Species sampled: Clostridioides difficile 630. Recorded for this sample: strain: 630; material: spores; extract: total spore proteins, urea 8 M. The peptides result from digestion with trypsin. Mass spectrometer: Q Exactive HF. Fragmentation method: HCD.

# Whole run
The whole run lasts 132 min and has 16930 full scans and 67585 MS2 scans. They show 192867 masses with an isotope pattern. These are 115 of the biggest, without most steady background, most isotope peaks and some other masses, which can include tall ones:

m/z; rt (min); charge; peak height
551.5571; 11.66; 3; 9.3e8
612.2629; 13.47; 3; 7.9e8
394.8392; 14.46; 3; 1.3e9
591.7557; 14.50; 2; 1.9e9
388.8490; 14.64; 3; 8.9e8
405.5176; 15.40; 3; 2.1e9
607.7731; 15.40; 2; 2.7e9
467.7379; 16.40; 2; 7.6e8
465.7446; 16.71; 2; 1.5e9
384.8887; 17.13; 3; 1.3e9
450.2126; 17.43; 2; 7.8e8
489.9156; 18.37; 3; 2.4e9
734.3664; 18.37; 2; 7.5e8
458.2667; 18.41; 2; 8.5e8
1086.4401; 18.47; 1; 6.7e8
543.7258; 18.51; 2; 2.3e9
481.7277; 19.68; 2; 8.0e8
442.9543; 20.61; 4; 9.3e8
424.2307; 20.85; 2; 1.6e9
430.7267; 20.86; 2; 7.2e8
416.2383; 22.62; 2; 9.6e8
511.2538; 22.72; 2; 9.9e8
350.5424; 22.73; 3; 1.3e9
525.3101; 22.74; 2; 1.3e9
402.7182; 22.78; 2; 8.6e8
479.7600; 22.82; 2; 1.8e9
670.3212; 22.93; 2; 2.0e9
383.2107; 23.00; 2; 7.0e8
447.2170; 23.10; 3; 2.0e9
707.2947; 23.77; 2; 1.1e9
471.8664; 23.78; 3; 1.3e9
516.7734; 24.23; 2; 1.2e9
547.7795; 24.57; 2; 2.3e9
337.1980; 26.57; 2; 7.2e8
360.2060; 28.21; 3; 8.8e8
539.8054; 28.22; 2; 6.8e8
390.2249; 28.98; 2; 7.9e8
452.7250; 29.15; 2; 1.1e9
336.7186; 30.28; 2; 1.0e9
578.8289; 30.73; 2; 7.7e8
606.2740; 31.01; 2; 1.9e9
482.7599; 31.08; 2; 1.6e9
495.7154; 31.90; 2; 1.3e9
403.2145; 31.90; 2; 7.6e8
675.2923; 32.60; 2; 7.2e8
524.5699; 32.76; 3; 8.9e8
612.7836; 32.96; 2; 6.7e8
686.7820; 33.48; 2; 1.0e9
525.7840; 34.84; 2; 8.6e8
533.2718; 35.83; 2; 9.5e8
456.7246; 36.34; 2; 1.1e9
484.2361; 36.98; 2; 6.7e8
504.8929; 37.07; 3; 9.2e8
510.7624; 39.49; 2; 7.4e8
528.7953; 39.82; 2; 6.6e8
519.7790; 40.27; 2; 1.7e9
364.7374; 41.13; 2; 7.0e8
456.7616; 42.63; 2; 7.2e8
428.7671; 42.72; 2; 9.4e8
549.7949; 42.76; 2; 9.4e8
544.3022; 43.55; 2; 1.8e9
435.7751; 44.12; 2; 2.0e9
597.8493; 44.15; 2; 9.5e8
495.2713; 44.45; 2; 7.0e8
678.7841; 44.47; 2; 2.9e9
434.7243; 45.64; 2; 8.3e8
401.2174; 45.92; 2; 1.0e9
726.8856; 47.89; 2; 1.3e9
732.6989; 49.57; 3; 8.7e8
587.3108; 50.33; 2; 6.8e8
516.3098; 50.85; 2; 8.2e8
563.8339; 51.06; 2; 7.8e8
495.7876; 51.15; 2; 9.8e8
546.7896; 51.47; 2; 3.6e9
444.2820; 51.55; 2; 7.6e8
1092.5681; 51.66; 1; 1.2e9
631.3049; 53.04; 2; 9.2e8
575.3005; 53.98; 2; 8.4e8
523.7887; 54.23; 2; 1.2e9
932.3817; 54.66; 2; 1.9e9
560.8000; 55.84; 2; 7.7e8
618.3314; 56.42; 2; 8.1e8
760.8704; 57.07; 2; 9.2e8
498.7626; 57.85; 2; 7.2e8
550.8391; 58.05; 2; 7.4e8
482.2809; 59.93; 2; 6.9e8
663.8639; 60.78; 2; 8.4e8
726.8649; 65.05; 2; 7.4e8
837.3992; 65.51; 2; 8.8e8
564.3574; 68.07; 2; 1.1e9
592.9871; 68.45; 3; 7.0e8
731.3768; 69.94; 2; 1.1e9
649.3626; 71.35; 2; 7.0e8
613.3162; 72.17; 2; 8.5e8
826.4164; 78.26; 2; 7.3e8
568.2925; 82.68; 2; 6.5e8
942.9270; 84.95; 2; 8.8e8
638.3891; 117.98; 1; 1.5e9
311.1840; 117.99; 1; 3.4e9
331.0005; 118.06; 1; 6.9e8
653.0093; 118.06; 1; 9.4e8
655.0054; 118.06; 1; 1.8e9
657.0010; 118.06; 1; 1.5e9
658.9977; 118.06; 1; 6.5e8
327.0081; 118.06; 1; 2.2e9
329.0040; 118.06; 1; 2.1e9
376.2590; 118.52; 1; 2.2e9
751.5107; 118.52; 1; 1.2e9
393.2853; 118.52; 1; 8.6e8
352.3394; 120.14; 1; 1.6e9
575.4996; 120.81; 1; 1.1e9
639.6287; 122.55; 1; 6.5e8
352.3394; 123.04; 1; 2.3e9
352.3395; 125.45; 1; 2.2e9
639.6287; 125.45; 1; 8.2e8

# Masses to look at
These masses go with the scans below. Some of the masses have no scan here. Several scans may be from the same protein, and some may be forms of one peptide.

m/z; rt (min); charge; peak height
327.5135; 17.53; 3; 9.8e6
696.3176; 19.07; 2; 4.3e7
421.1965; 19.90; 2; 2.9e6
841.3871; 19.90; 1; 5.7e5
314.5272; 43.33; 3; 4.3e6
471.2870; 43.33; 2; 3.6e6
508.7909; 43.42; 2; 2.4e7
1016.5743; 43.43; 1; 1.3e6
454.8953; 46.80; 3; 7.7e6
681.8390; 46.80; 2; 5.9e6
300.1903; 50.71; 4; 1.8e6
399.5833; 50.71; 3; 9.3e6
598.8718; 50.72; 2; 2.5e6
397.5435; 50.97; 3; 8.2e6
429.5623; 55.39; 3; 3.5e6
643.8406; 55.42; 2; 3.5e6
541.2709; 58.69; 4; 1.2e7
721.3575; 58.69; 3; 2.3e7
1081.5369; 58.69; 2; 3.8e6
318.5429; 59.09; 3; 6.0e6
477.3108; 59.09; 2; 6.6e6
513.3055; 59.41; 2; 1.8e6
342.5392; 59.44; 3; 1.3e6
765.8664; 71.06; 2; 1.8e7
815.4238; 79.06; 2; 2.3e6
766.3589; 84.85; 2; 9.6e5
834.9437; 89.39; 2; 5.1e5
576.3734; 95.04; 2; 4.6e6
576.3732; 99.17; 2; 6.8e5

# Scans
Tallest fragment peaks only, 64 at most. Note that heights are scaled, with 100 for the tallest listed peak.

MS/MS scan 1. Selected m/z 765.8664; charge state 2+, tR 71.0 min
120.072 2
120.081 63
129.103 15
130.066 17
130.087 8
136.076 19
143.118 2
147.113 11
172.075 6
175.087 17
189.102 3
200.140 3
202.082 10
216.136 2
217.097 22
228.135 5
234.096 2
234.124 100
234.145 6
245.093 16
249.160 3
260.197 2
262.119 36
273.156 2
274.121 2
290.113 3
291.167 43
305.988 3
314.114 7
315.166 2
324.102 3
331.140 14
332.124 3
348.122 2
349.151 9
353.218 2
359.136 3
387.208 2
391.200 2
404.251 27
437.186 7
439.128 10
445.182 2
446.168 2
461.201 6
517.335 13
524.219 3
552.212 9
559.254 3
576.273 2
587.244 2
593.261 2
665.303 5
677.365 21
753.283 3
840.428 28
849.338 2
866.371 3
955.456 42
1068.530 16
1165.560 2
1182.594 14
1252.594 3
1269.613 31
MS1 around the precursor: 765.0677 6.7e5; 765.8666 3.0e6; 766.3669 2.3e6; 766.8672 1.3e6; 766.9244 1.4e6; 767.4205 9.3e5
Ion assignments:
m/z 120.08: Imm-F
m/z 129.10: y1-H2O
m/z 130.09: y1-NH3
m/z 136.08: Imm-Y
m/z 147.11: y1
m/z 200.14: internal NL-CO
m/z 202.08: internal SN
m/z 216.14: y2-H2O
m/z 228.14: internal NL
m/z 234.12: a2
m/z 234.15: y2
m/z 245.09: b2-NH3
m/z 262.12: b2
m/z 273.16: y3-H2O
m/z 274.12: internal C(+57.02)L
m/z 291.17: y3
m/z 315.17: internal SNL
m/z 324.10: internal YC(+57.02)
m/z 331.14: b3-H2O
m/z 332.12: b3-NH3
m/z 349.15: b3
m/z 387.21: internal C(+57.02)LI
m/z 404.25: y4
m/z 437.19: internal YC(+57.02)L
m/z 439.13: internal DYC(+57.02)
m/z 445.18: b4-H2O
m/z 446.17: b4-NH3
m/z 517.34: y5
m/z 552.21: internal LDYC(+57.02)
m/z 559.25: b5-NH3
m/z 576.27: b5
m/z 677.37: y6
m/z 840.43: y7
m/z 955.46: y8
m/z 1068.53: y9
m/z 1165.56: y10-NH3
m/z 1252.59: y11-NH3
m/z 1269.61: y11
Sequence: NFSNLDYC(+57.02)LIGSK (prob. 99%)
Protein: Exosporium glycoprotein (bclA1, Q18D69)

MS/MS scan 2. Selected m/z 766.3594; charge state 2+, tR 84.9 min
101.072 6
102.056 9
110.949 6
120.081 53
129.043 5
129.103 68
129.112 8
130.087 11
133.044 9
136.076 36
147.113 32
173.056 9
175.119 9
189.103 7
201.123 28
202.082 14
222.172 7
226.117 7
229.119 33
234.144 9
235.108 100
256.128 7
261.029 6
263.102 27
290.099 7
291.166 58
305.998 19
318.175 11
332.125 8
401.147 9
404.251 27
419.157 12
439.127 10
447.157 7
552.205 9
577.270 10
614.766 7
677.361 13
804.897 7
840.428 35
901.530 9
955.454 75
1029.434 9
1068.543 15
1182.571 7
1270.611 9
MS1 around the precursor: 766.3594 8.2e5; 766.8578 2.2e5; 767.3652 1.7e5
Compared with scan 1, the neutral mass is about 0.99 Da heavier. Recurring here: that scan's y1, y2, y3, y4, y6, y7, y8 and y9. Shifted by that mass: that scan's b2 to 263.10, b5 to 577.27.
Ion assignments:
m/z 120.08: Imm-F
m/z 129.10: y1-H2O
m/z 130.09: y1-NH3
m/z 133.04: Imm-C(cam)
m/z 136.08: Imm-Y
m/z 147.11: y1
m/z 201.12: internal LD-CO
m/z 202.08: internal SN
m/z 229.12: internal LD
m/z 234.14: y2
m/z 235.11: a2
m/z 263.10: b2
m/z 291.17: y3
m/z 332.13: b3-H2O
m/z 404.25: y4
m/z 439.13: internal DYC(+57.02)
m/z 447.16: b4-NH3
m/z 577.27: b5
m/z 677.36: y6
m/z 840.43: y7
m/z 955.45: y8
m/z 1068.54: y9
m/z 1182.57: y10
Sequence: N(+0.98)FSNLDYC(+57.02)LIGSK (prob. 90%)
Protein: Exosporium glycoprotein (bclA1, Q18D69)

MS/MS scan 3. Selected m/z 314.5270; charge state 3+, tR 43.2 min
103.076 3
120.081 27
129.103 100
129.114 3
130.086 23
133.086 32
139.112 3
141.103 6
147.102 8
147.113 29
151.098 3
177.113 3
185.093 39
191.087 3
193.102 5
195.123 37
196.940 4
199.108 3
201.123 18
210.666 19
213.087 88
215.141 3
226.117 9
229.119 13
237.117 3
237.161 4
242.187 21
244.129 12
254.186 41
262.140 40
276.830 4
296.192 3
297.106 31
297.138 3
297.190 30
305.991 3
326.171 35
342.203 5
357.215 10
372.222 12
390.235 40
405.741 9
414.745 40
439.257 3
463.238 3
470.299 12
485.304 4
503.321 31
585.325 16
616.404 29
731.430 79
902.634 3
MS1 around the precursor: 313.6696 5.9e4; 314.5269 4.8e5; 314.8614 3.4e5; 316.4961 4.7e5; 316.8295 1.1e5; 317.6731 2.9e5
Ion assignments:
m/z 129.10: y1-H2O
m/z 130.09: y1-NH3
m/z 147.11: y1
m/z 244.13: y2-H2O
m/z 262.14: y2
m/z 276.83: y7+++
m/z 326.17: b3
m/z 342.20: internal DIL
m/z 357.22: y6-H2O++
m/z 372.22: y3-H2O
m/z 390.24: y3
m/z 405.74: y7-H2O++
m/z 414.75: y7++
m/z 439.26: b4
m/z 470.30: internal DILK
m/z 485.30: y4-H2O
m/z 503.32: y4
m/z 616.40: y5
m/z 731.43: y6
Sequence: IPDILKDK (prob. 99%)
Protein: Exosporium glycoprotein (bclA1, Q18D69)

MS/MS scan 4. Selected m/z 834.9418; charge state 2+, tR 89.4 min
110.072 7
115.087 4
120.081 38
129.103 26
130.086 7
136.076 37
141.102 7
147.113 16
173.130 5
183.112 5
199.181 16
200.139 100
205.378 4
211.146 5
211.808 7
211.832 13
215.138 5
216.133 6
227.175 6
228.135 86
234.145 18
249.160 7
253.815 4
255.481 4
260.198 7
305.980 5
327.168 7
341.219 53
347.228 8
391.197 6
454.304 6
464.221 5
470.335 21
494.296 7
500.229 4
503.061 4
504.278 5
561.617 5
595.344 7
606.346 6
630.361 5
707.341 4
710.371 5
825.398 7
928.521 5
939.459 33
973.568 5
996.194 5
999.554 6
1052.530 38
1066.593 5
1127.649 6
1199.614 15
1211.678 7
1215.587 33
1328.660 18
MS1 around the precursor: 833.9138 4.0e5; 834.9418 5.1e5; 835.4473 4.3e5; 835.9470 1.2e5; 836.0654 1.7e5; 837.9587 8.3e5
Ion assignments:
m/z 120.08: Imm-F
m/z 129.10: y1-H2O
m/z 130.09: y1-NH3
m/z 136.08: Imm-Y
m/z 147.11: y1
m/z 199.18: internal II-CO
m/z 200.14: a2
m/z 216.13: y2-H2O
m/z 227.18: internal II
m/z 228.14: b2
m/z 234.15: y2
m/z 341.22: b3
m/z 347.23: y3
m/z 391.20: internal YLN
m/z 454.30: b4
m/z 494.30: y4
m/z 504.28: internal LYLN
m/z 595.34: y5
m/z 710.37: y6
m/z 825.40: y7
m/z 1052.53: y9
m/z 1215.59: y10
m/z 1328.66: y11
Sequence: NIILYLNDDTFISK (prob. 99%)
Protein: Exosporium glycoprotein (bclA1, Q18D69)

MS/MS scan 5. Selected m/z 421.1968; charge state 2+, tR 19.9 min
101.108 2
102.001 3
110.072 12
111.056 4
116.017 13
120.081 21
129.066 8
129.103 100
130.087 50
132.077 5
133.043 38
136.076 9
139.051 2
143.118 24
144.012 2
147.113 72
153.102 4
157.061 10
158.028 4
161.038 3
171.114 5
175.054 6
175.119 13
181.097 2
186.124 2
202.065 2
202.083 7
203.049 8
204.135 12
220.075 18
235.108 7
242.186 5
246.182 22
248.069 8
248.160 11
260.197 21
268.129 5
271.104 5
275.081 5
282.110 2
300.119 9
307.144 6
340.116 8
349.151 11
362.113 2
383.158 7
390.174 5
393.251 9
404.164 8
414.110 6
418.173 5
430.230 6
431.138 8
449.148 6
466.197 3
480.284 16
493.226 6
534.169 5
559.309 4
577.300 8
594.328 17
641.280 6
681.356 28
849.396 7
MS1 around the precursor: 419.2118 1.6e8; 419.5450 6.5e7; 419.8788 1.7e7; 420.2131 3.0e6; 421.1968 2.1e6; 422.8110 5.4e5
Ion assignments:
m/z 101.11: Imm-K
m/z 120.08: Imm-F
m/z 129.10: y1-H2O
m/z 130.09: y1-NH3
m/z 133.04: a1
m/z 147.11: y1
m/z 202.08: internal SN
m/z 220.08: a2
m/z 235.11: internal SF
m/z 246.18: y2
m/z 248.07: b2
m/z 349.15: internal NSF
m/z 362.11: b3
m/z 393.25: y3
m/z 431.14: b4-H2O
m/z 449.15: b4
m/z 480.28: y4
m/z 577.30: y5-NH3
m/z 594.33: y5
m/z 681.36: y6
Sequence: C(+57.02)SNSFVK (prob. 99%)
Protein: Exosporium glycoprotein (bclA1, Q18D69)

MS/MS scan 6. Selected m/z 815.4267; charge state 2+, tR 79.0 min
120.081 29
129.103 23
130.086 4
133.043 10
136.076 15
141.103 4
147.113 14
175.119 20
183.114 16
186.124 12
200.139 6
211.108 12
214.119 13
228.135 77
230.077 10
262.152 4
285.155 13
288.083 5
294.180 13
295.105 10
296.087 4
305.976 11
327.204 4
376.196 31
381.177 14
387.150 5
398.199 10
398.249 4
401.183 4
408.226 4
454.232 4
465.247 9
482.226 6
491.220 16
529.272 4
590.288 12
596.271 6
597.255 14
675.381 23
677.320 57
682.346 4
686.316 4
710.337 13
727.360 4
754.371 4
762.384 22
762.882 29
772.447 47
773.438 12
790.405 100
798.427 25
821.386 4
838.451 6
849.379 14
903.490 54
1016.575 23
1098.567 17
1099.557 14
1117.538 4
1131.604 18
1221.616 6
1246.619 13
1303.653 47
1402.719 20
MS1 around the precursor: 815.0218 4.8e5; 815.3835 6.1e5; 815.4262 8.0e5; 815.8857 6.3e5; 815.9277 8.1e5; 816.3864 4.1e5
Ion assignments:
m/z 175.12: y1
m/z 186.12: internal NV-CO
m/z 200.14: a2
m/z 211.11: b2-NH3
m/z 214.12: internal NV
m/z 228.14: b2
m/z 230.08: internal DN
m/z 262.15: y2
m/z 288.08: internal GDD
m/z 327.20: b3
m/z 376.20: y3
m/z 387.15: internal VGDD
m/z 482.23: b5-NH3
m/z 491.22: y4
m/z 590.29: y5
m/z 596.27: b6-H2O
m/z 597.26: b6-NH3
m/z 677.32: y6
m/z 710.34: b7-NH3
m/z 727.36: b7
m/z 790.41: y7
m/z 903.49: y8
m/z 1016.58: y9
m/z 1131.60: y10
m/z 1246.62: y11
m/z 1303.65: y12
m/z 1402.72: y13
Sequence: INVGDDLILSVDNSR (prob. 99%)
Protein: ABC-type transport system, sugar-family ATP-binding protein (CD630_24560, Q182E3)

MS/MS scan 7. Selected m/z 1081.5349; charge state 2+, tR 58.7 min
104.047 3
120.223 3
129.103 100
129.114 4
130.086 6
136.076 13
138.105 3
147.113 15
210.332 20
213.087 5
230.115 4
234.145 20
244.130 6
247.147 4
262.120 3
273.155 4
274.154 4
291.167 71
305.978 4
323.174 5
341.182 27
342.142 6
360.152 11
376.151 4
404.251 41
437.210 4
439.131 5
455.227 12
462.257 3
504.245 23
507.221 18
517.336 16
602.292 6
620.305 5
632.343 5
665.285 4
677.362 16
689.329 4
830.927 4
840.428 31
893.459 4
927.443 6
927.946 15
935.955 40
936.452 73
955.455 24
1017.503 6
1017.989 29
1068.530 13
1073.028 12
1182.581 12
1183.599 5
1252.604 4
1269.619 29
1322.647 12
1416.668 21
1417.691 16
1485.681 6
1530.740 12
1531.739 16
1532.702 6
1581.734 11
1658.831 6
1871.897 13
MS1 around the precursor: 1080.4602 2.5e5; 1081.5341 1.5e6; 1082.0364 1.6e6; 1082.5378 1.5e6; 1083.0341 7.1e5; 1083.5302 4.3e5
Compared with scan 1, this peptide measures about 631.34 Da heavier. Shared peaks include scan 1's y3, y4, y5, y6, y7, y8, y9 and y11. Shifted by that mass: that scan's b2 to 893.46 (b7 here).
Ion assignments:
m/z 129.10: y1-H2O
m/z 130.09: y1-NH3
m/z 136.08: Imm-Y
m/z 147.11: y1
m/z 213.09: internal PD
m/z 234.15: y2
m/z 244.13: internal DK
m/z 262.12: internal NF
m/z 273.16: y3-H2O
m/z 274.15: b2-H2O
m/z 291.17: y3
m/z 341.18: internal PDK
m/z 376.15: internal YPD
m/z 404.25: y4
m/z 439.13: internal DYC(+57.02)
m/z 455.23: internal PDKN
m/z 504.25: b4
m/z 517.34: y5
m/z 602.29: internal PDKNF
m/z 632.34: b5
m/z 677.36: y6
m/z 689.33: internal PDKNFS
m/z 840.43: y7
m/z 893.46: b7
m/z 927.44: b15-H2O++
m/z 927.95: b15-NH3++
m/z 935.96: y16++
m/z 936.45: b15++
m/z 955.46: y8
m/z 1017.50: y17++
m/z 1068.53: y9
m/z 1073.03: prec-NH3++
m/z 1182.58: y10
m/z 1252.60: y11-NH3
m/z 1269.62: y11
m/z 1322.65: b11
m/z 1416.67: y12
m/z 1485.68: b12
m/z 1530.74: y13
m/z 1531.74: y13 13C
m/z 1658.83: y14
m/z 1871.90: b15
Sequence: KYPDKNFSNLDYC(+57.02)LIGSK (prob. 99%)
Protein: Exosporium glycoprotein (bclA1, Q18D69)

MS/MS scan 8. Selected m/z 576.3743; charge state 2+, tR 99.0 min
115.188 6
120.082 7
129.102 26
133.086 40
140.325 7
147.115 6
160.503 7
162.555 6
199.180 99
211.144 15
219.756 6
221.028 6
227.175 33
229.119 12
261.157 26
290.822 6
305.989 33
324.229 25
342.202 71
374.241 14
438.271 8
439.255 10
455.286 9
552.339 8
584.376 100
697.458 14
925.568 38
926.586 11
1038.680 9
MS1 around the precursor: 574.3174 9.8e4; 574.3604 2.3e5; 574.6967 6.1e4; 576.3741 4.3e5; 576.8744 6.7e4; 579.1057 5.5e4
Ion assignments:
m/z 129.10: y1-H2O
m/z 147.12: y1
m/z 199.18: a2
m/z 211.14: internal LP
m/z 227.18: b2
m/z 229.12: internal LD
m/z 261.16: y2
m/z 324.23: internal LLP
m/z 342.20: b3
m/z 374.24: y3
m/z 438.27: internal PLLN
m/z 439.26: internal DLLP
m/z 455.29: b4
m/z 584.38: y5
m/z 697.46: y6
m/z 925.57: y8
Sequence: ILDLLPLLNK (prob. 99%)
Protein: ABC-type transport system, sugar-family ATP-binding protein (CD630_24560, Q182E3)

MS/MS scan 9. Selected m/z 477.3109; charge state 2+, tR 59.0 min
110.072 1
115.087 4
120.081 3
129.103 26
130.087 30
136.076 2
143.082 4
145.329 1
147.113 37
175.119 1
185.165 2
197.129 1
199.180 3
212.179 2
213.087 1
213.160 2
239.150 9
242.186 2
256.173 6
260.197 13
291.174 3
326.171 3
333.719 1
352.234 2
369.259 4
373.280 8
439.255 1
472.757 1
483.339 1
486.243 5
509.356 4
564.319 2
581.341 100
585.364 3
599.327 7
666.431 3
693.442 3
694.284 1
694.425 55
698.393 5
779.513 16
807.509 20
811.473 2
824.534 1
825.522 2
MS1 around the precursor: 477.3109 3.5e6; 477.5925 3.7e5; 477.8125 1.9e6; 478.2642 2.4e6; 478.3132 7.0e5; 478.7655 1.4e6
Ion assignments:
m/z 129.10: y1-H2O
m/z 130.09: y1-NH3
m/z 147.11: y1
m/z 213.09: internal PD
m/z 239.15: b2-NH3
m/z 242.19: y2-H2O
m/z 260.20: y2
m/z 291.17: b5++
m/z 326.17: internal IPD
m/z 352.23: b3-NH3
m/z 369.26: b3
m/z 373.28: y3
m/z 439.26: internal IPDI
m/z 564.32: b5-NH3
m/z 581.34: b5
m/z 585.36: y5
m/z 666.43: a6
m/z 694.43: b6
m/z 779.51: a7
m/z 807.51: b7
Sequence: VRIPDILK (prob. 99%)
Protein: Exosporium glycoprotein (bclA1, Q18D69)

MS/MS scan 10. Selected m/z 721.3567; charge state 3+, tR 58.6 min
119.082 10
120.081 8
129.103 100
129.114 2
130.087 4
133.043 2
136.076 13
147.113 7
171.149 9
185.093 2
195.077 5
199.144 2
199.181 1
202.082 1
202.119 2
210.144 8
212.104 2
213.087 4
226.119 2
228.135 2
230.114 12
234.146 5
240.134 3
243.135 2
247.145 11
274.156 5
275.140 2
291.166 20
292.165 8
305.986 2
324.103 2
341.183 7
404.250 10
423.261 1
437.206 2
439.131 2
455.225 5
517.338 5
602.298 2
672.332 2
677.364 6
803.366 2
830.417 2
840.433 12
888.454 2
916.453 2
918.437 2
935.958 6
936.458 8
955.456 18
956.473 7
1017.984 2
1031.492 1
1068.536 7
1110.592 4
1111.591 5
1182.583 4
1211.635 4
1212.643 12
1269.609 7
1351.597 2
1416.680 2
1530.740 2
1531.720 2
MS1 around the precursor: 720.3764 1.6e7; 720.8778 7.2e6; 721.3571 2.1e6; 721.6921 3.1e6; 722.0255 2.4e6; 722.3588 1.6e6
The same neutral mass as scan 7, in a different charge state and at about the same time. Shared peaks include scan 7's y7, y8, y9, y10, y11, y12, y13 and y16++.
Ion assignments:
m/z 120.08: Imm-F
m/z 129.10: y1-H2O
m/z 130.09: y1-NH3
m/z 133.04: Imm-C(cam)
m/z 136.08: Imm-Y
m/z 147.11: y1
m/z 234.15: y2
m/z 274.16: b2-H2O
m/z 275.14: b2-NH3
m/z 291.17: y3
m/z 292.17: b2
m/z 341.18: internal PDK
m/z 404.25: y4
m/z 439.13: internal DYC(+57.02)
m/z 455.23: internal PDKN
m/z 517.34: y5
m/z 602.30: internal PDKNF
m/z 677.36: y6
m/z 840.43: y7
m/z 935.96: y16++
m/z 936.46: b15++
m/z 955.46: y8
m/z 1068.54: y9
m/z 1182.58: y10
m/z 1269.61: y11
m/z 1416.68: y12
m/z 1530.74: y13
Sequence: KYPDKNFSNLDYC(+57.02)LIGSK (prob. 99%)
Protein: Exosporium glycoprotein (bclA1, Q18D69)

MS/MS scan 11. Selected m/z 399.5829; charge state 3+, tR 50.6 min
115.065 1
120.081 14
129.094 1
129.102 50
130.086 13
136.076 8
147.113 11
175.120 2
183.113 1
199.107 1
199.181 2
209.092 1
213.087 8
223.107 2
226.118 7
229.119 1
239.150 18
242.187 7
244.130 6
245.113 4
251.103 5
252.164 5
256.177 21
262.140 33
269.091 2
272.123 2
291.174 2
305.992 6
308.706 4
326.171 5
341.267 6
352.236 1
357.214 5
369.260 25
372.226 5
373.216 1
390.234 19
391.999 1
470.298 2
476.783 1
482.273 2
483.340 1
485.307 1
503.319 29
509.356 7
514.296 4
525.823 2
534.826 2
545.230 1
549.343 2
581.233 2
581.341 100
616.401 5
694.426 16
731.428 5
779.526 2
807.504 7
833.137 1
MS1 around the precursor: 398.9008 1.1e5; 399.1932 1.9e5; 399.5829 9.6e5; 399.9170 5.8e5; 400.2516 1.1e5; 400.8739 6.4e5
Relative to scan 9, this peptide measures about 243.12 Da heavier. The peaks in common include scan 9's b3, b5, b5++, b6, b7 and y1. Shifted by that mass: that scan's y2 to 503.32 (y4 here), y3 to 616.40 (y5 here).
Ion assignments:
m/z 120.08: b2-NH3++
m/z 129.10: y1-H2O
m/z 130.09: y1-NH3
m/z 147.11: y1
m/z 213.09: internal PD
m/z 229.12: internal DI
m/z 239.15: b2-NH3
m/z 242.19: internal LK
m/z 244.13: y2-H2O
m/z 245.11: y2-NH3
m/z 252.16: y4++
m/z 256.18: b2
m/z 262.14: y2
m/z 291.17: b5++
m/z 308.71: y5++
m/z 326.17: internal IPD
m/z 341.27: a3
m/z 352.24: b3-NH3
m/z 357.21: y6-H2O++
m/z 369.26: b3
m/z 372.23: y3-H2O
m/z 390.23: y3
m/z 470.30: internal DILK
m/z 482.27: internal RIPD
m/z 485.31: y4-H2O
m/z 503.32: y4
m/z 525.82: b9++
m/z 549.34: y9++
m/z 581.34: b5
m/z 616.40: y5
m/z 694.43: b6
m/z 731.43: y6
m/z 807.50: b7
Sequence: VRIPDILKDK (prob. 99%)
Protein: Exosporium glycoprotein (bclA1, Q18D69)

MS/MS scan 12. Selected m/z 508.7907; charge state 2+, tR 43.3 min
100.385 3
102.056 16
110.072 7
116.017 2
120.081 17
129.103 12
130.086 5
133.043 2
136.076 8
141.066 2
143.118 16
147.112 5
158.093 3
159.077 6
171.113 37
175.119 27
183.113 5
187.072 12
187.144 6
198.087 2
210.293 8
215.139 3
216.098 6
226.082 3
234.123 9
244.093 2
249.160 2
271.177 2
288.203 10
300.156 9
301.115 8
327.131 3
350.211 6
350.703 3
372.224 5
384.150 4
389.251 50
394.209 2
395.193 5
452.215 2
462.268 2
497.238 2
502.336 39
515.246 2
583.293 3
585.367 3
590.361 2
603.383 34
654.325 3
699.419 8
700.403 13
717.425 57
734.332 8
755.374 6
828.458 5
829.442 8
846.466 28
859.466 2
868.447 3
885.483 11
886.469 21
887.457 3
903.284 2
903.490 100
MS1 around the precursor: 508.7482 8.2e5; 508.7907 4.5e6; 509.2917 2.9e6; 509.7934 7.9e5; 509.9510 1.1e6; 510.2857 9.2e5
Ion assignments:
m/z 102.06: Imm-E
m/z 143.12: a2
m/z 158.09: y1-NH3
m/z 159.08: internal GE-CO
m/z 171.11: b2
m/z 175.12: y1
m/z 187.07: internal GE
m/z 187.14: internal TI-CO
m/z 198.09: internal NT-H2O
m/z 215.14: internal TI
m/z 216.10: internal NT
m/z 226.08: internal EN-H2O
m/z 244.09: internal EN
m/z 271.18: y2-NH3
m/z 288.20: y2
m/z 300.16: b3
m/z 301.12: internal GEN
m/z 350.21: y6-H2O++
m/z 350.70: y6-NH3++
m/z 372.22: y3-NH3
m/z 389.25: y3
m/z 497.24: b5-H2O
m/z 502.34: y4
m/z 515.25: b5
m/z 585.37: y5-H2O
m/z 603.38: y5
m/z 699.42: y6-H2O
m/z 700.40: y6-NH3
m/z 717.43: y6
m/z 828.46: y7-H2O
m/z 829.44: y7-NH3
m/z 846.47: y7
m/z 885.48: y8-H2O
m/z 886.47: y8-NH3
m/z 903.49: y8
Sequence: LGENTITIR (prob. 99%)
Protein: ABC-type transport system, sugar-family ATP-binding protein (CD630_24560, Q182E3)

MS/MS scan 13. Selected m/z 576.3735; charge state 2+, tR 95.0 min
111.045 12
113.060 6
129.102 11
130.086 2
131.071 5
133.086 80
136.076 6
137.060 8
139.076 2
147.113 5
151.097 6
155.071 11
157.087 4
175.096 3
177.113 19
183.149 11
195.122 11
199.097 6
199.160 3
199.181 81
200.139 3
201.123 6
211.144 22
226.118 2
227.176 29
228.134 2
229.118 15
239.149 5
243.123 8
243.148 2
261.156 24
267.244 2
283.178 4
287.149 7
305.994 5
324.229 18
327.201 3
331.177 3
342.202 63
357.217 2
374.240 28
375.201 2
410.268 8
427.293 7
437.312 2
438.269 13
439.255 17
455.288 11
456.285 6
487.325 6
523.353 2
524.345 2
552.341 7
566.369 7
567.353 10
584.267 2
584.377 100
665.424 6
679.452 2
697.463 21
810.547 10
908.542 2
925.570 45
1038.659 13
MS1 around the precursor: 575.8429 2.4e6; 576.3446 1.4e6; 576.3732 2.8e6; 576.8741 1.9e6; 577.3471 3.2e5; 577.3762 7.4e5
The same precursor as scan 8, but 4 min earlier. Recurring here: scan 8's b3, b4, y1, y2, y3, y5, y6 and y8.
Ion assignments:
m/z 129.10: y1-H2O
m/z 130.09: y1-NH3
m/z 147.11: y1
m/z 183.15: internal LP-CO
m/z 199.18: a2
m/z 200.14: internal LN-CO
m/z 201.12: internal LD-CO
m/z 211.14: internal LP
m/z 227.18: b2
m/z 228.13: internal LN
m/z 229.12: internal LD
m/z 243.15: y2-H2O
m/z 261.16: y2
m/z 324.23: internal LLP
m/z 342.20: b3
m/z 357.22: y3-NH3
m/z 374.24: y3
m/z 427.29: a4
m/z 437.31: internal LLPL
m/z 438.27: internal PLLN
m/z 439.26: internal DLLP
m/z 455.29: b4
m/z 487.33: y4
m/z 567.35: y5-NH3
m/z 584.38: y5
m/z 665.42: b6
m/z 697.46: y6
m/z 810.55: y7
m/z 908.54: y8-NH3
m/z 925.57: y8
m/z 1038.66: y9
Sequence: ILDLLPLLNK (prob. 99%)
Protein: ABC-type transport system, sugar-family ATP-binding protein (CD630_24560, Q182E3)

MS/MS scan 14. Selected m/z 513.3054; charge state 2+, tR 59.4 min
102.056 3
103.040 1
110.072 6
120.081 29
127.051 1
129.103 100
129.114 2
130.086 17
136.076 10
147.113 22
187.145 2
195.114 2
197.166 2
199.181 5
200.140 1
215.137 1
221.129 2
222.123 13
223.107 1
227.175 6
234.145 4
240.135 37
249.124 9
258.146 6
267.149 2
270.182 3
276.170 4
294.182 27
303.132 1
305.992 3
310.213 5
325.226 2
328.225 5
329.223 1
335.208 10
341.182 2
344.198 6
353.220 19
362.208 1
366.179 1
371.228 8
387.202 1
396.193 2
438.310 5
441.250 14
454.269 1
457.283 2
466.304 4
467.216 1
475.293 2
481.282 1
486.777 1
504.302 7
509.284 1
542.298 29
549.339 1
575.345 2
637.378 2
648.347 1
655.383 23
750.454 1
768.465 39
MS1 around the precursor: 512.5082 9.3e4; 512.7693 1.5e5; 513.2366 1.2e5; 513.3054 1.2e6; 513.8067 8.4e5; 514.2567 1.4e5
Ion assignments:
m/z 102.06: a1
m/z 120.08: Imm-F
m/z 129.10: y1-H2O
m/z 130.09: y1-NH3
m/z 147.11: y1
m/z 187.15: internal IT-CO
m/z 199.18: internal LI-CO
m/z 215.14: internal IT
m/z 221.13: internal TF-CO
m/z 227.18: internal LI
m/z 234.15: b4-NH3++
m/z 240.14: b2-H2O
m/z 249.12: internal TF
m/z 258.15: b2
m/z 276.17: y2-H2O
m/z 294.18: y2
m/z 310.21: internal LIT-H2O
m/z 328.23: internal LIT
m/z 344.20: internal ITF-H2O
m/z 353.22: b3-H2O
m/z 362.21: internal ITF
m/z 371.23: b3
m/z 396.19: internal TFF
m/z 441.25: y3
m/z 466.30: b4-H2O
m/z 475.29: internal LITF
m/z 504.30: prec-H2O++
m/z 542.30: y4
m/z 637.38: y5-H2O
m/z 655.38: y5
m/z 750.45: y6-H2O
m/z 768.47: y6
Sequence: EKLITFFK (prob. 99%)
Protein: Exosporium glycoprotein (bclA1, Q18D69)

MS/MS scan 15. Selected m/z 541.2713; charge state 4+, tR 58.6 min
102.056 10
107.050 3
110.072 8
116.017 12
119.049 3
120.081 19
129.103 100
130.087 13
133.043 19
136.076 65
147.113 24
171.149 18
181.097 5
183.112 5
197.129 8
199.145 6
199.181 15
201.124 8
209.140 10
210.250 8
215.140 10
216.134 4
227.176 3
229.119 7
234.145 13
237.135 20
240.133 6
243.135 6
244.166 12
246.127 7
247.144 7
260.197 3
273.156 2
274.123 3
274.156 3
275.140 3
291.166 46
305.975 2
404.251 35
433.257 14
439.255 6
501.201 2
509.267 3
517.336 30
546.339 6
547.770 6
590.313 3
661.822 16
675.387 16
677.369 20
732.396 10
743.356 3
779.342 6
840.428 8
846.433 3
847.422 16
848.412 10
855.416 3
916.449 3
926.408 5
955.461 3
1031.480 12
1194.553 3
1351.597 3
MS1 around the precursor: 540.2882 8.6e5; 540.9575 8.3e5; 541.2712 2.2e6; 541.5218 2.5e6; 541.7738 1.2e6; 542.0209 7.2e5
The same neutral mass as scan 7, at another charge and at about the same time. Shared peaks include that scan's y1, y2, y3, y4, y5, y6, y7 and y8.
Ion assignments:
m/z 120.08: Imm-F
m/z 129.10: y1-H2O
m/z 130.09: y1-NH3
m/z 133.04: Imm-C(cam)
m/z 136.08: Imm-Y
m/z 147.11: y1
m/z 199.18: internal LI-CO
m/z 201.12: internal LD-CO
m/z 216.13: y2-H2O
m/z 227.18: internal LI
m/z 229.12: internal LD
m/z 234.15: y2
m/z 246.13: internal C(+57.02)L-CO
m/z 273.16: y3-H2O
m/z 274.12: internal C(+57.02)L
m/z 274.16: b2-H2O
m/z 275.14: b2-NH3
m/z 291.17: y3
m/z 404.25: y4
m/z 517.34: y5
m/z 547.77: b9++
m/z 661.82: b11++
m/z 677.37: y6
m/z 743.36: b12++
m/z 840.43: y7
m/z 955.46: y8
Sequence: KYPDKNFSNLDYC(+57.02)LIGSK (prob. 99%)
Protein: Exosporium glycoprotein (bclA1, Q18D69)

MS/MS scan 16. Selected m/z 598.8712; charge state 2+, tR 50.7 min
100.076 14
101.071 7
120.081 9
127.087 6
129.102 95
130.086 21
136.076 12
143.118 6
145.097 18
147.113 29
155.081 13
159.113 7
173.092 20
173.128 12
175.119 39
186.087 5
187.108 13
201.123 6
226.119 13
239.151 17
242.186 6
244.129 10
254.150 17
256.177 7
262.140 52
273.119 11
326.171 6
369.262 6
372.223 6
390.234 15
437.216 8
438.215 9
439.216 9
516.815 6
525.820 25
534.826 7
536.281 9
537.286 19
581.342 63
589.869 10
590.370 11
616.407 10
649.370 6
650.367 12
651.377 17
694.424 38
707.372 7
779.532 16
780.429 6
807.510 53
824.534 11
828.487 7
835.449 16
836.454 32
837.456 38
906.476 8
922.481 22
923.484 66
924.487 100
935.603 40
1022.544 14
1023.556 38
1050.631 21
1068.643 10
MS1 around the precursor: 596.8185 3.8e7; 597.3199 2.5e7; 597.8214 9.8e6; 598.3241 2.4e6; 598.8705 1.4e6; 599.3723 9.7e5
Same neutral mass as scan 11, at another charge and at about the same time. The peaks in common include scan 11's b5, b6, b7, b9++, y1, y2, y3 and y5.
Ion assignments:
m/z 129.10: y1-H2O
m/z 130.09: y1-NH3
m/z 147.11: y1
m/z 239.15: b2-NH3
m/z 244.13: y2-H2O
m/z 256.18: b2
m/z 262.14: y2
m/z 326.17: internal IPD
m/z 369.26: b3
m/z 372.22: y3-H2O
m/z 390.23: y3
m/z 516.82: b9-H2O++
m/z 525.82: b9++
m/z 581.34: b5
m/z 589.87: prec-H2O++
m/z 590.37: prec-H2O++ 13C
m/z 616.41: y5
m/z 694.42: b6
m/z 807.51: b7
m/z 828.49: y7
m/z 935.60: b8
m/z 1050.63: b9
Sequence: VRIPDILKDK (prob. 99%)
Protein: Exosporium glycoprotein (bclA1, Q18D69)

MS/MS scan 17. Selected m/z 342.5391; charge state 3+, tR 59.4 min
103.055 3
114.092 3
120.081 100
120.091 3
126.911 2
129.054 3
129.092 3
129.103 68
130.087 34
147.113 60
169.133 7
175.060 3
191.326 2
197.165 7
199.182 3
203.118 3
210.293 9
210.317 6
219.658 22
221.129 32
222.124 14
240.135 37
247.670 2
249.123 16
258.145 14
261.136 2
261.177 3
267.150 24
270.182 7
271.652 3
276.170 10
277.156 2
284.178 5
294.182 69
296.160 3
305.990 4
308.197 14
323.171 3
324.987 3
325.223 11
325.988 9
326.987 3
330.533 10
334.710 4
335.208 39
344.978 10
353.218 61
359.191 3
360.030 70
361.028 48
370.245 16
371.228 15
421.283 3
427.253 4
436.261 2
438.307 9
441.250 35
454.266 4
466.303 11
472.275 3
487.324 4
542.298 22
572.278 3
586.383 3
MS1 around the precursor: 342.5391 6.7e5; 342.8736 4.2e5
The same neutral mass as scan 14, at another charge and at about the same time. Shared peaks include that scan's b2, b3, y1, y2, y3 and y4.
Ion assignments:
m/z 120.08: Imm-F
m/z 129.10: y1-H2O
m/z 130.09: y1-NH3
m/z 147.11: y1
m/z 221.13: y3++
m/z 240.14: b2-H2O
m/z 249.12: internal TF
m/z 258.15: b2
m/z 271.65: y4++
m/z 276.17: y2-H2O
m/z 277.16: y2-NH3
m/z 284.18: b5-H2O++
m/z 294.18: y2
m/z 353.22: b3-H2O
m/z 371.23: b3
m/z 441.25: y3
m/z 466.30: b4-H2O
m/z 542.30: y4
Sequence: EKLITFFK (prob. 99%)
Protein: Exosporium glycoprotein (bclA1, Q18D69)

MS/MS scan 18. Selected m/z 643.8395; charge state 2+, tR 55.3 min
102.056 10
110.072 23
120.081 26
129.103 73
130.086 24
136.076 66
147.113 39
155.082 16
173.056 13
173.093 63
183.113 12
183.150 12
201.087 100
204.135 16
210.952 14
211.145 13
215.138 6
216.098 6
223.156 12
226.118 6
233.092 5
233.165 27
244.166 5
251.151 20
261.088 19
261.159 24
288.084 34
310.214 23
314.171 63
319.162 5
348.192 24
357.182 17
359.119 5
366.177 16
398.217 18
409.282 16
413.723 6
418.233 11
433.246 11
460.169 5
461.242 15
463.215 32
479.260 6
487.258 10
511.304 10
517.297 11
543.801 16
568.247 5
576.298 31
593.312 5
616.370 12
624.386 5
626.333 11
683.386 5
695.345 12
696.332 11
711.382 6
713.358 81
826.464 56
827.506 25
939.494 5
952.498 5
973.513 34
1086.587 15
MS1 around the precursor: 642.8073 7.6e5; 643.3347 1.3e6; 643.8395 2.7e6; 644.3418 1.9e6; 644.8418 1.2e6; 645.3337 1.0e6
Ion assignments:
m/z 102.06: Imm-E
m/z 110.07: Imm-H
m/z 120.08: Imm-F
m/z 129.10: y1-H2O
m/z 130.09: y1-NH3
m/z 147.11: y1
m/z 173.09: a2
m/z 201.09: b2
m/z 223.16: internal IH-CO
m/z 251.15: internal IH
m/z 261.16: y2
m/z 314.17: b3
m/z 348.19: y3
m/z 357.18: y6++
m/z 366.18: internal HID
m/z 398.22: internal FIH
m/z 413.72: y7++
m/z 433.25: a4
m/z 461.24: b4
m/z 463.22: y4
m/z 479.26: internal IHID
m/z 487.26: y8++
m/z 511.30: internal LFIH
m/z 543.80: y9++
m/z 576.30: y5
m/z 683.39: a6
m/z 695.35: y6-H2O
m/z 696.33: y6-NH3
m/z 711.38: b6
m/z 713.36: y6
m/z 939.49: b8
m/z 973.51: y8
m/z 1086.59: y9
Sequence: AELFIHIDSNK (prob. 99%)
Protein: Exosporium glycoprotein (bclA1, Q18D69)

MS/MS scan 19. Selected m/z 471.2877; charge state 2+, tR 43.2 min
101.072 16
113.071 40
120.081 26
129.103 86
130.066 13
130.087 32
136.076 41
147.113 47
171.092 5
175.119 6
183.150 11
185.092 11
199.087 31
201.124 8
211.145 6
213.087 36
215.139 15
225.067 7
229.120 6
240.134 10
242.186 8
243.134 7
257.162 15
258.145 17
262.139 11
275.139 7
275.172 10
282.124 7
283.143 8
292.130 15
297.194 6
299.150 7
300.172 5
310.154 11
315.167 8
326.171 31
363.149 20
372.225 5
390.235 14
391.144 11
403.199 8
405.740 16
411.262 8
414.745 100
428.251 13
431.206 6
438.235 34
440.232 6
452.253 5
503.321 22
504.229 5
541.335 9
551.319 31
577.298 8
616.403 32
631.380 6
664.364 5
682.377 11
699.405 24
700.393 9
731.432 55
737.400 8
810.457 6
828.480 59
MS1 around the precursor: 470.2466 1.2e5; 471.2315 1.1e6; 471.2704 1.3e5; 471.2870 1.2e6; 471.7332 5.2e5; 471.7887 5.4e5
Same neutral mass as scan 3, at another charge and at about the same time. The peaks in common include scan 3's b3, y1, y2, y3, y4, y5, y6 and y7++.
Ion assignments:
m/z 129.10: y1-H2O
m/z 130.09: y1-NH3
m/z 147.11: y1
m/z 183.15: a2
m/z 211.15: b2
m/z 262.14: y2
m/z 326.17: b3
m/z 372.23: y3-H2O
m/z 390.24: y3
m/z 405.74: y7-H2O++
m/z 414.75: y7++
m/z 503.32: y4
m/z 616.40: y5
m/z 682.38: internal PDILKD
m/z 731.43: y6
m/z 828.48: y7
Sequence: IPDILKDK (prob. 99%)
Protein: Exosporium glycoprotein (bclA1, Q18D69)

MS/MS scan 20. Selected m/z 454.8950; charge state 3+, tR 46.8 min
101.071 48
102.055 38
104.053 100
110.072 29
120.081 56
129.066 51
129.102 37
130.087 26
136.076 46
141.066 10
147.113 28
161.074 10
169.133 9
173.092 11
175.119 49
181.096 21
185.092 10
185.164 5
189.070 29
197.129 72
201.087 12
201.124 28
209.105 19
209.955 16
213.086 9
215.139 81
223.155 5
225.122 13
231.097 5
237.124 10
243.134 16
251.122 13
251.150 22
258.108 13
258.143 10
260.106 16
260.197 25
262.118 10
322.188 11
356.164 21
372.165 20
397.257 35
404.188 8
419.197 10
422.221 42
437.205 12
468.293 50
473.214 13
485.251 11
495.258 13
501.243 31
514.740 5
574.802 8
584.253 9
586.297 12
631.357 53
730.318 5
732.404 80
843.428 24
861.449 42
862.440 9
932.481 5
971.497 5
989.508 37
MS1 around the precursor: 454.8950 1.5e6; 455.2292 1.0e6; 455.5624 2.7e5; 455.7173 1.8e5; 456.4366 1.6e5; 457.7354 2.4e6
Ion assignments:
m/z 101.07: internal GA-CO
m/z 102.06: a1
m/z 104.05: Imm-M
m/z 110.07: Imm-H
m/z 129.07: internal GA
m/z 129.10: y1-H2O
m/z 130.09: y1-NH3
m/z 136.08: Imm-Y
m/z 147.11: y1
m/z 161.07: internal MG-CO
m/z 173.09: internal AE-CO
m/z 189.07: internal MG
m/z 201.09: internal AE
m/z 209.11: internal AH
m/z 213.09: internal ET-H2O
m/z 215.14: a2
m/z 223.16: internal HL-CO
m/z 225.12: b2-H2O
m/z 231.10: internal ET
m/z 243.13: b2
m/z 251.15: internal HL
m/z 258.11: internal GAE
m/z 260.11: internal MGA
m/z 260.20: y2
m/z 322.19: internal AHL
m/z 356.16: b3-H2O
m/z 372.17: internal YAH
m/z 397.26: y3
m/z 422.22: y7-H2O++
m/z 468.29: y4
m/z 473.21: internal TYAH
m/z 485.25: internal YAHL
m/z 495.26: y9++
m/z 631.36: y5
m/z 732.40: y6
m/z 861.45: y7
m/z 932.48: y8
m/z 971.50: y9-H2O
m/z 989.51: y9
Sequence: ELMGAETYAHLK (prob. 99%)
Protein: ABC-type transport system, sugar-family ATP-binding protein (CD630_24560, Q182E3)

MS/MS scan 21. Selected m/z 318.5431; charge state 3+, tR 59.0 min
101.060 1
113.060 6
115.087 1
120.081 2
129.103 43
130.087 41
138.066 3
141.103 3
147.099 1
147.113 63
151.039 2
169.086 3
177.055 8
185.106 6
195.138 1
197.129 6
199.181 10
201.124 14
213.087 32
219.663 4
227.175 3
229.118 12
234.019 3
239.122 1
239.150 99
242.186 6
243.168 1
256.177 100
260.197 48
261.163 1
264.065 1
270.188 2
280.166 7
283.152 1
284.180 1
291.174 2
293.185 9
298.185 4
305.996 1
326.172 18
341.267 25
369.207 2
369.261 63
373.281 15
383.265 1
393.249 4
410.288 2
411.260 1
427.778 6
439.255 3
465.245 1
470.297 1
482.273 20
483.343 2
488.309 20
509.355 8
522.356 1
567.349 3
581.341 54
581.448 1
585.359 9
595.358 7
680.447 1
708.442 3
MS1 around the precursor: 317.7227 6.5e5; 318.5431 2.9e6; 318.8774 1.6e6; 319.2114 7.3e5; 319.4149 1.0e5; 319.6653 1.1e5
Same neutral mass as scan 9, in a different charge state and at about the same time. Recurring here: scan 9's b3, b5, b5++, y1, y2, y3 and y5.
Ion assignments:
m/z 129.10: y1-H2O
m/z 130.09: y1-NH3
m/z 147.11: y1
m/z 199.18: internal IL-CO
m/z 201.12: internal DI-CO
m/z 213.09: internal PD
m/z 227.18: internal IL
m/z 229.12: internal DI
m/z 239.15: b2-NH3
m/z 242.19: y2-H2O
m/z 243.17: y2-NH3
m/z 256.18: b2
m/z 260.20: y2
m/z 284.18: y5-H2O++
m/z 291.17: b5++
m/z 293.19: y5++
m/z 326.17: internal IPD
m/z 341.27: a3
m/z 369.26: b3
m/z 373.28: y3
m/z 427.78: y7++
m/z 439.26: internal IPDI
m/z 470.30: y4-H2O
m/z 482.27: internal RIPD
m/z 488.31: y4
m/z 567.35: y5-H2O
m/z 581.34: b5
m/z 585.36: y5
Sequence: VRIPDILK (prob. 99%)
Protein: Exosporium glycoprotein (bclA1, Q18D69)

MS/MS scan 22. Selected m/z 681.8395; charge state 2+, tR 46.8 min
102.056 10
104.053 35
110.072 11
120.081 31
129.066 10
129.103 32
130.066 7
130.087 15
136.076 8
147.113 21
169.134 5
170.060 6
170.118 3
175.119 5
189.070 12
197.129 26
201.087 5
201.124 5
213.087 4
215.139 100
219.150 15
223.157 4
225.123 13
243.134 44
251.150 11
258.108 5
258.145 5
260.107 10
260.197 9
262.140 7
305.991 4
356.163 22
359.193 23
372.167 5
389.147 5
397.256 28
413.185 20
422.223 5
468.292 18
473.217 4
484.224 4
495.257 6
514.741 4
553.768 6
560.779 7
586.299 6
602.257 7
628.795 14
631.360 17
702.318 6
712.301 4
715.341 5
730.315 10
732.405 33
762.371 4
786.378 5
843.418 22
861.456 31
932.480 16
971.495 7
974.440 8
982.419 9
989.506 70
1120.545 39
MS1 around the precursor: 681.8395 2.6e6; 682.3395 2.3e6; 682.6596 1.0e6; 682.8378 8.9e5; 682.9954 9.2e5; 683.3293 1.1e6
The same neutral mass as scan 20, in a different charge state and at about the same time. Shared peaks include that scan's y2, y3, y4, y5, y6, y8, y9 and y9++.
Ion assignments:
m/z 102.06: a1
m/z 104.05: Imm-M
m/z 110.07: Imm-H
m/z 129.07: internal GA
m/z 129.10: y1-H2O
m/z 130.09: y1-NH3
m/z 136.08: Imm-Y
m/z 147.11: y1
m/z 189.07: internal MG
m/z 201.09: internal AE
m/z 215.14: a2
m/z 223.16: internal HL-CO
m/z 225.12: b2-H2O
m/z 243.13: b2
m/z 251.15: internal HL
m/z 258.11: internal GAE
m/z 260.11: internal MGA
m/z 260.20: y2
m/z 356.16: b3-H2O
m/z 372.17: internal YAH
m/z 389.15: internal MGAE
m/z 397.26: y3
m/z 413.19: b4-H2O
m/z 422.22: y7-H2O++
m/z 468.29: y4
m/z 473.22: internal TYAH
m/z 484.22: b5-H2O
m/z 495.26: y9++
m/z 560.78: y10++
m/z 631.36: y5
m/z 732.41: y6
m/z 932.48: y8
m/z 971.50: y9-H2O
m/z 989.51: y9
m/z 1120.55: y10
Sequence: ELMGAETYAHLK (prob. 99%)
Protein: ABC-type transport system, sugar-family ATP-binding protein (CD630_24560, Q182E3)

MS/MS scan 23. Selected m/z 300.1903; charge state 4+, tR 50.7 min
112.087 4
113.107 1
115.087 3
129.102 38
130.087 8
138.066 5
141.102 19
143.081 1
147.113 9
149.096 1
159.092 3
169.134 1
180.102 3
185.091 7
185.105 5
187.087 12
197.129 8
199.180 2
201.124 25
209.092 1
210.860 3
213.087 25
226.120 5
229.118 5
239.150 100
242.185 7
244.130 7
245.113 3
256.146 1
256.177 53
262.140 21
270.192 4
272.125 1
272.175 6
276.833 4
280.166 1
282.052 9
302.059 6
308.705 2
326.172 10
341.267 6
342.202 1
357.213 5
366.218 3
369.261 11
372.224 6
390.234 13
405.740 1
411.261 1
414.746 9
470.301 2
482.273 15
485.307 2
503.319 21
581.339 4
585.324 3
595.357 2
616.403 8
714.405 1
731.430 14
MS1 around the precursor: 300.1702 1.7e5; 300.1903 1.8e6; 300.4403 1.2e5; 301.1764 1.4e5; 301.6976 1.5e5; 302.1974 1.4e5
Ion assignments:
m/z 112.09: Imm-R-NH3
m/z 129.10: y1-H2O
m/z 130.09: y1-NH3
m/z 147.11: y1
m/z 185.09: internal PD-CO
m/z 201.12: internal DI-CO
m/z 213.09: internal PD
m/z 229.12: internal DI
m/z 239.15: b2-NH3
m/z 242.19: internal LK
m/z 244.13: y2-H2O
m/z 245.11: y2-NH3
m/z 256.18: b2
m/z 262.14: y2
m/z 270.19: internal RI
m/z 276.83: y7+++
m/z 308.71: y5++
m/z 326.17: internal IPD
m/z 341.27: a3
m/z 342.20: internal DIL
m/z 357.21: y6-H2O++
m/z 366.22: y6++
m/z 369.26: b3
m/z 372.22: y3-H2O
m/z 390.23: y3
m/z 405.74: y7-H2O++
m/z 414.75: y7++
m/z 470.30: internal DILK
m/z 482.27: internal RIPD
m/z 485.31: y4-H2O
m/z 503.32: y4
m/z 581.34: b5
m/z 616.40: y5
m/z 714.41: y6-NH3
m/z 731.43: y6
Sequence: VRIPDILKDK at M+1 (prob. 99%)
Protein: Exosporium glycoprotein (bclA1, Q18D69)

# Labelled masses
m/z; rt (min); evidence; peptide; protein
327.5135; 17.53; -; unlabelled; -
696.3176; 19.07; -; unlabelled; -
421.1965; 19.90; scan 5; C(+57.02)SNSFVK; bclA1
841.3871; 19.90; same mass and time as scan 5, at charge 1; C(+57.02)SNSFVK; bclA1
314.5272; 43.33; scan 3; IPDILKDK; bclA1
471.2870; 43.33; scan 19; IPDILKDK; bclA1
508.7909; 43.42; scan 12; LGENTITIR; ABC-type transport system, sugar-family ATP-binding protein (Q182E3)
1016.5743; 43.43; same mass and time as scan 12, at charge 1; LGENTITIR; ABC-type transport system, sugar-family ATP-binding protein (Q182E3)
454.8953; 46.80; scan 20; ELMGAETYAHLK; ABC-type transport system, sugar-family ATP-binding protein (Q182E3)
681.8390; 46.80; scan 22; ELMGAETYAHLK; ABC-type transport system, sugar-family ATP-binding protein (Q182E3)
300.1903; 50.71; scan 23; VRIPDILKDK at M+1; bclA1
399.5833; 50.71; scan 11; VRIPDILKDK; bclA1
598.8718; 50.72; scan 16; VRIPDILKDK; bclA1
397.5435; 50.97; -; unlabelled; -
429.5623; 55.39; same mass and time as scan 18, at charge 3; AELFIHIDSNK; bclA1
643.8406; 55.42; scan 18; AELFIHIDSNK; bclA1
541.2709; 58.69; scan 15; KYPDKNFSNLDYC(+57.02)LIGSK; bclA1
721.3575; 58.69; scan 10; KYPDKNFSNLDYC(+57.02)LIGSK; bclA1
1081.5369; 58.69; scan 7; KYPDKNFSNLDYC(+57.02)LIGSK; bclA1
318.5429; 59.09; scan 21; VRIPDILK; bclA1
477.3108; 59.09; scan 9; VRIPDILK; bclA1
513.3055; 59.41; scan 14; EKLITFFK; bclA1
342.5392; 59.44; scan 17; EKLITFFK; bclA1
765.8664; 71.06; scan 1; NFSNLDYC(+57.02)LIGSK; bclA1
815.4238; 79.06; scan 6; INVGDDLILSVDNSR; ABC-type transport system, sugar-family ATP-binding protein (Q182E3)
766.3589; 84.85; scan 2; N(+0.98)FSNLDYC(+57.02)LIGSK; bclA1
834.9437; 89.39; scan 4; NIILYLNDDTFISK; bclA1
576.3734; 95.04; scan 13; ILDLLPLLNK; ABC-type transport system, sugar-family ATP-binding protein (Q182E3)
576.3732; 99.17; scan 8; ILDLLPLLNK; ABC-type transport system, sugar-family ATP-binding protein (Q182E3)

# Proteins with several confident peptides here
- Scans 1, 2, 3, 4, 5, 7, 9, 10, 11, 14, 15, 16, 17, 18, 19, 21 and 23: 9 peptides of Exosporium glycoprotein (bclA1, Q18D69). These scans cover residues 3-59 and 64-74 of its 693 residues.
- Scans 6, 8, 12, 13, 20 and 22: 4 peptides of ABC-type transport system, sugar-family ATP-binding protein (CD630_24560, Q182E3). These scans cover residues 121-130, 315-335 and 342-356 of its 369 residues.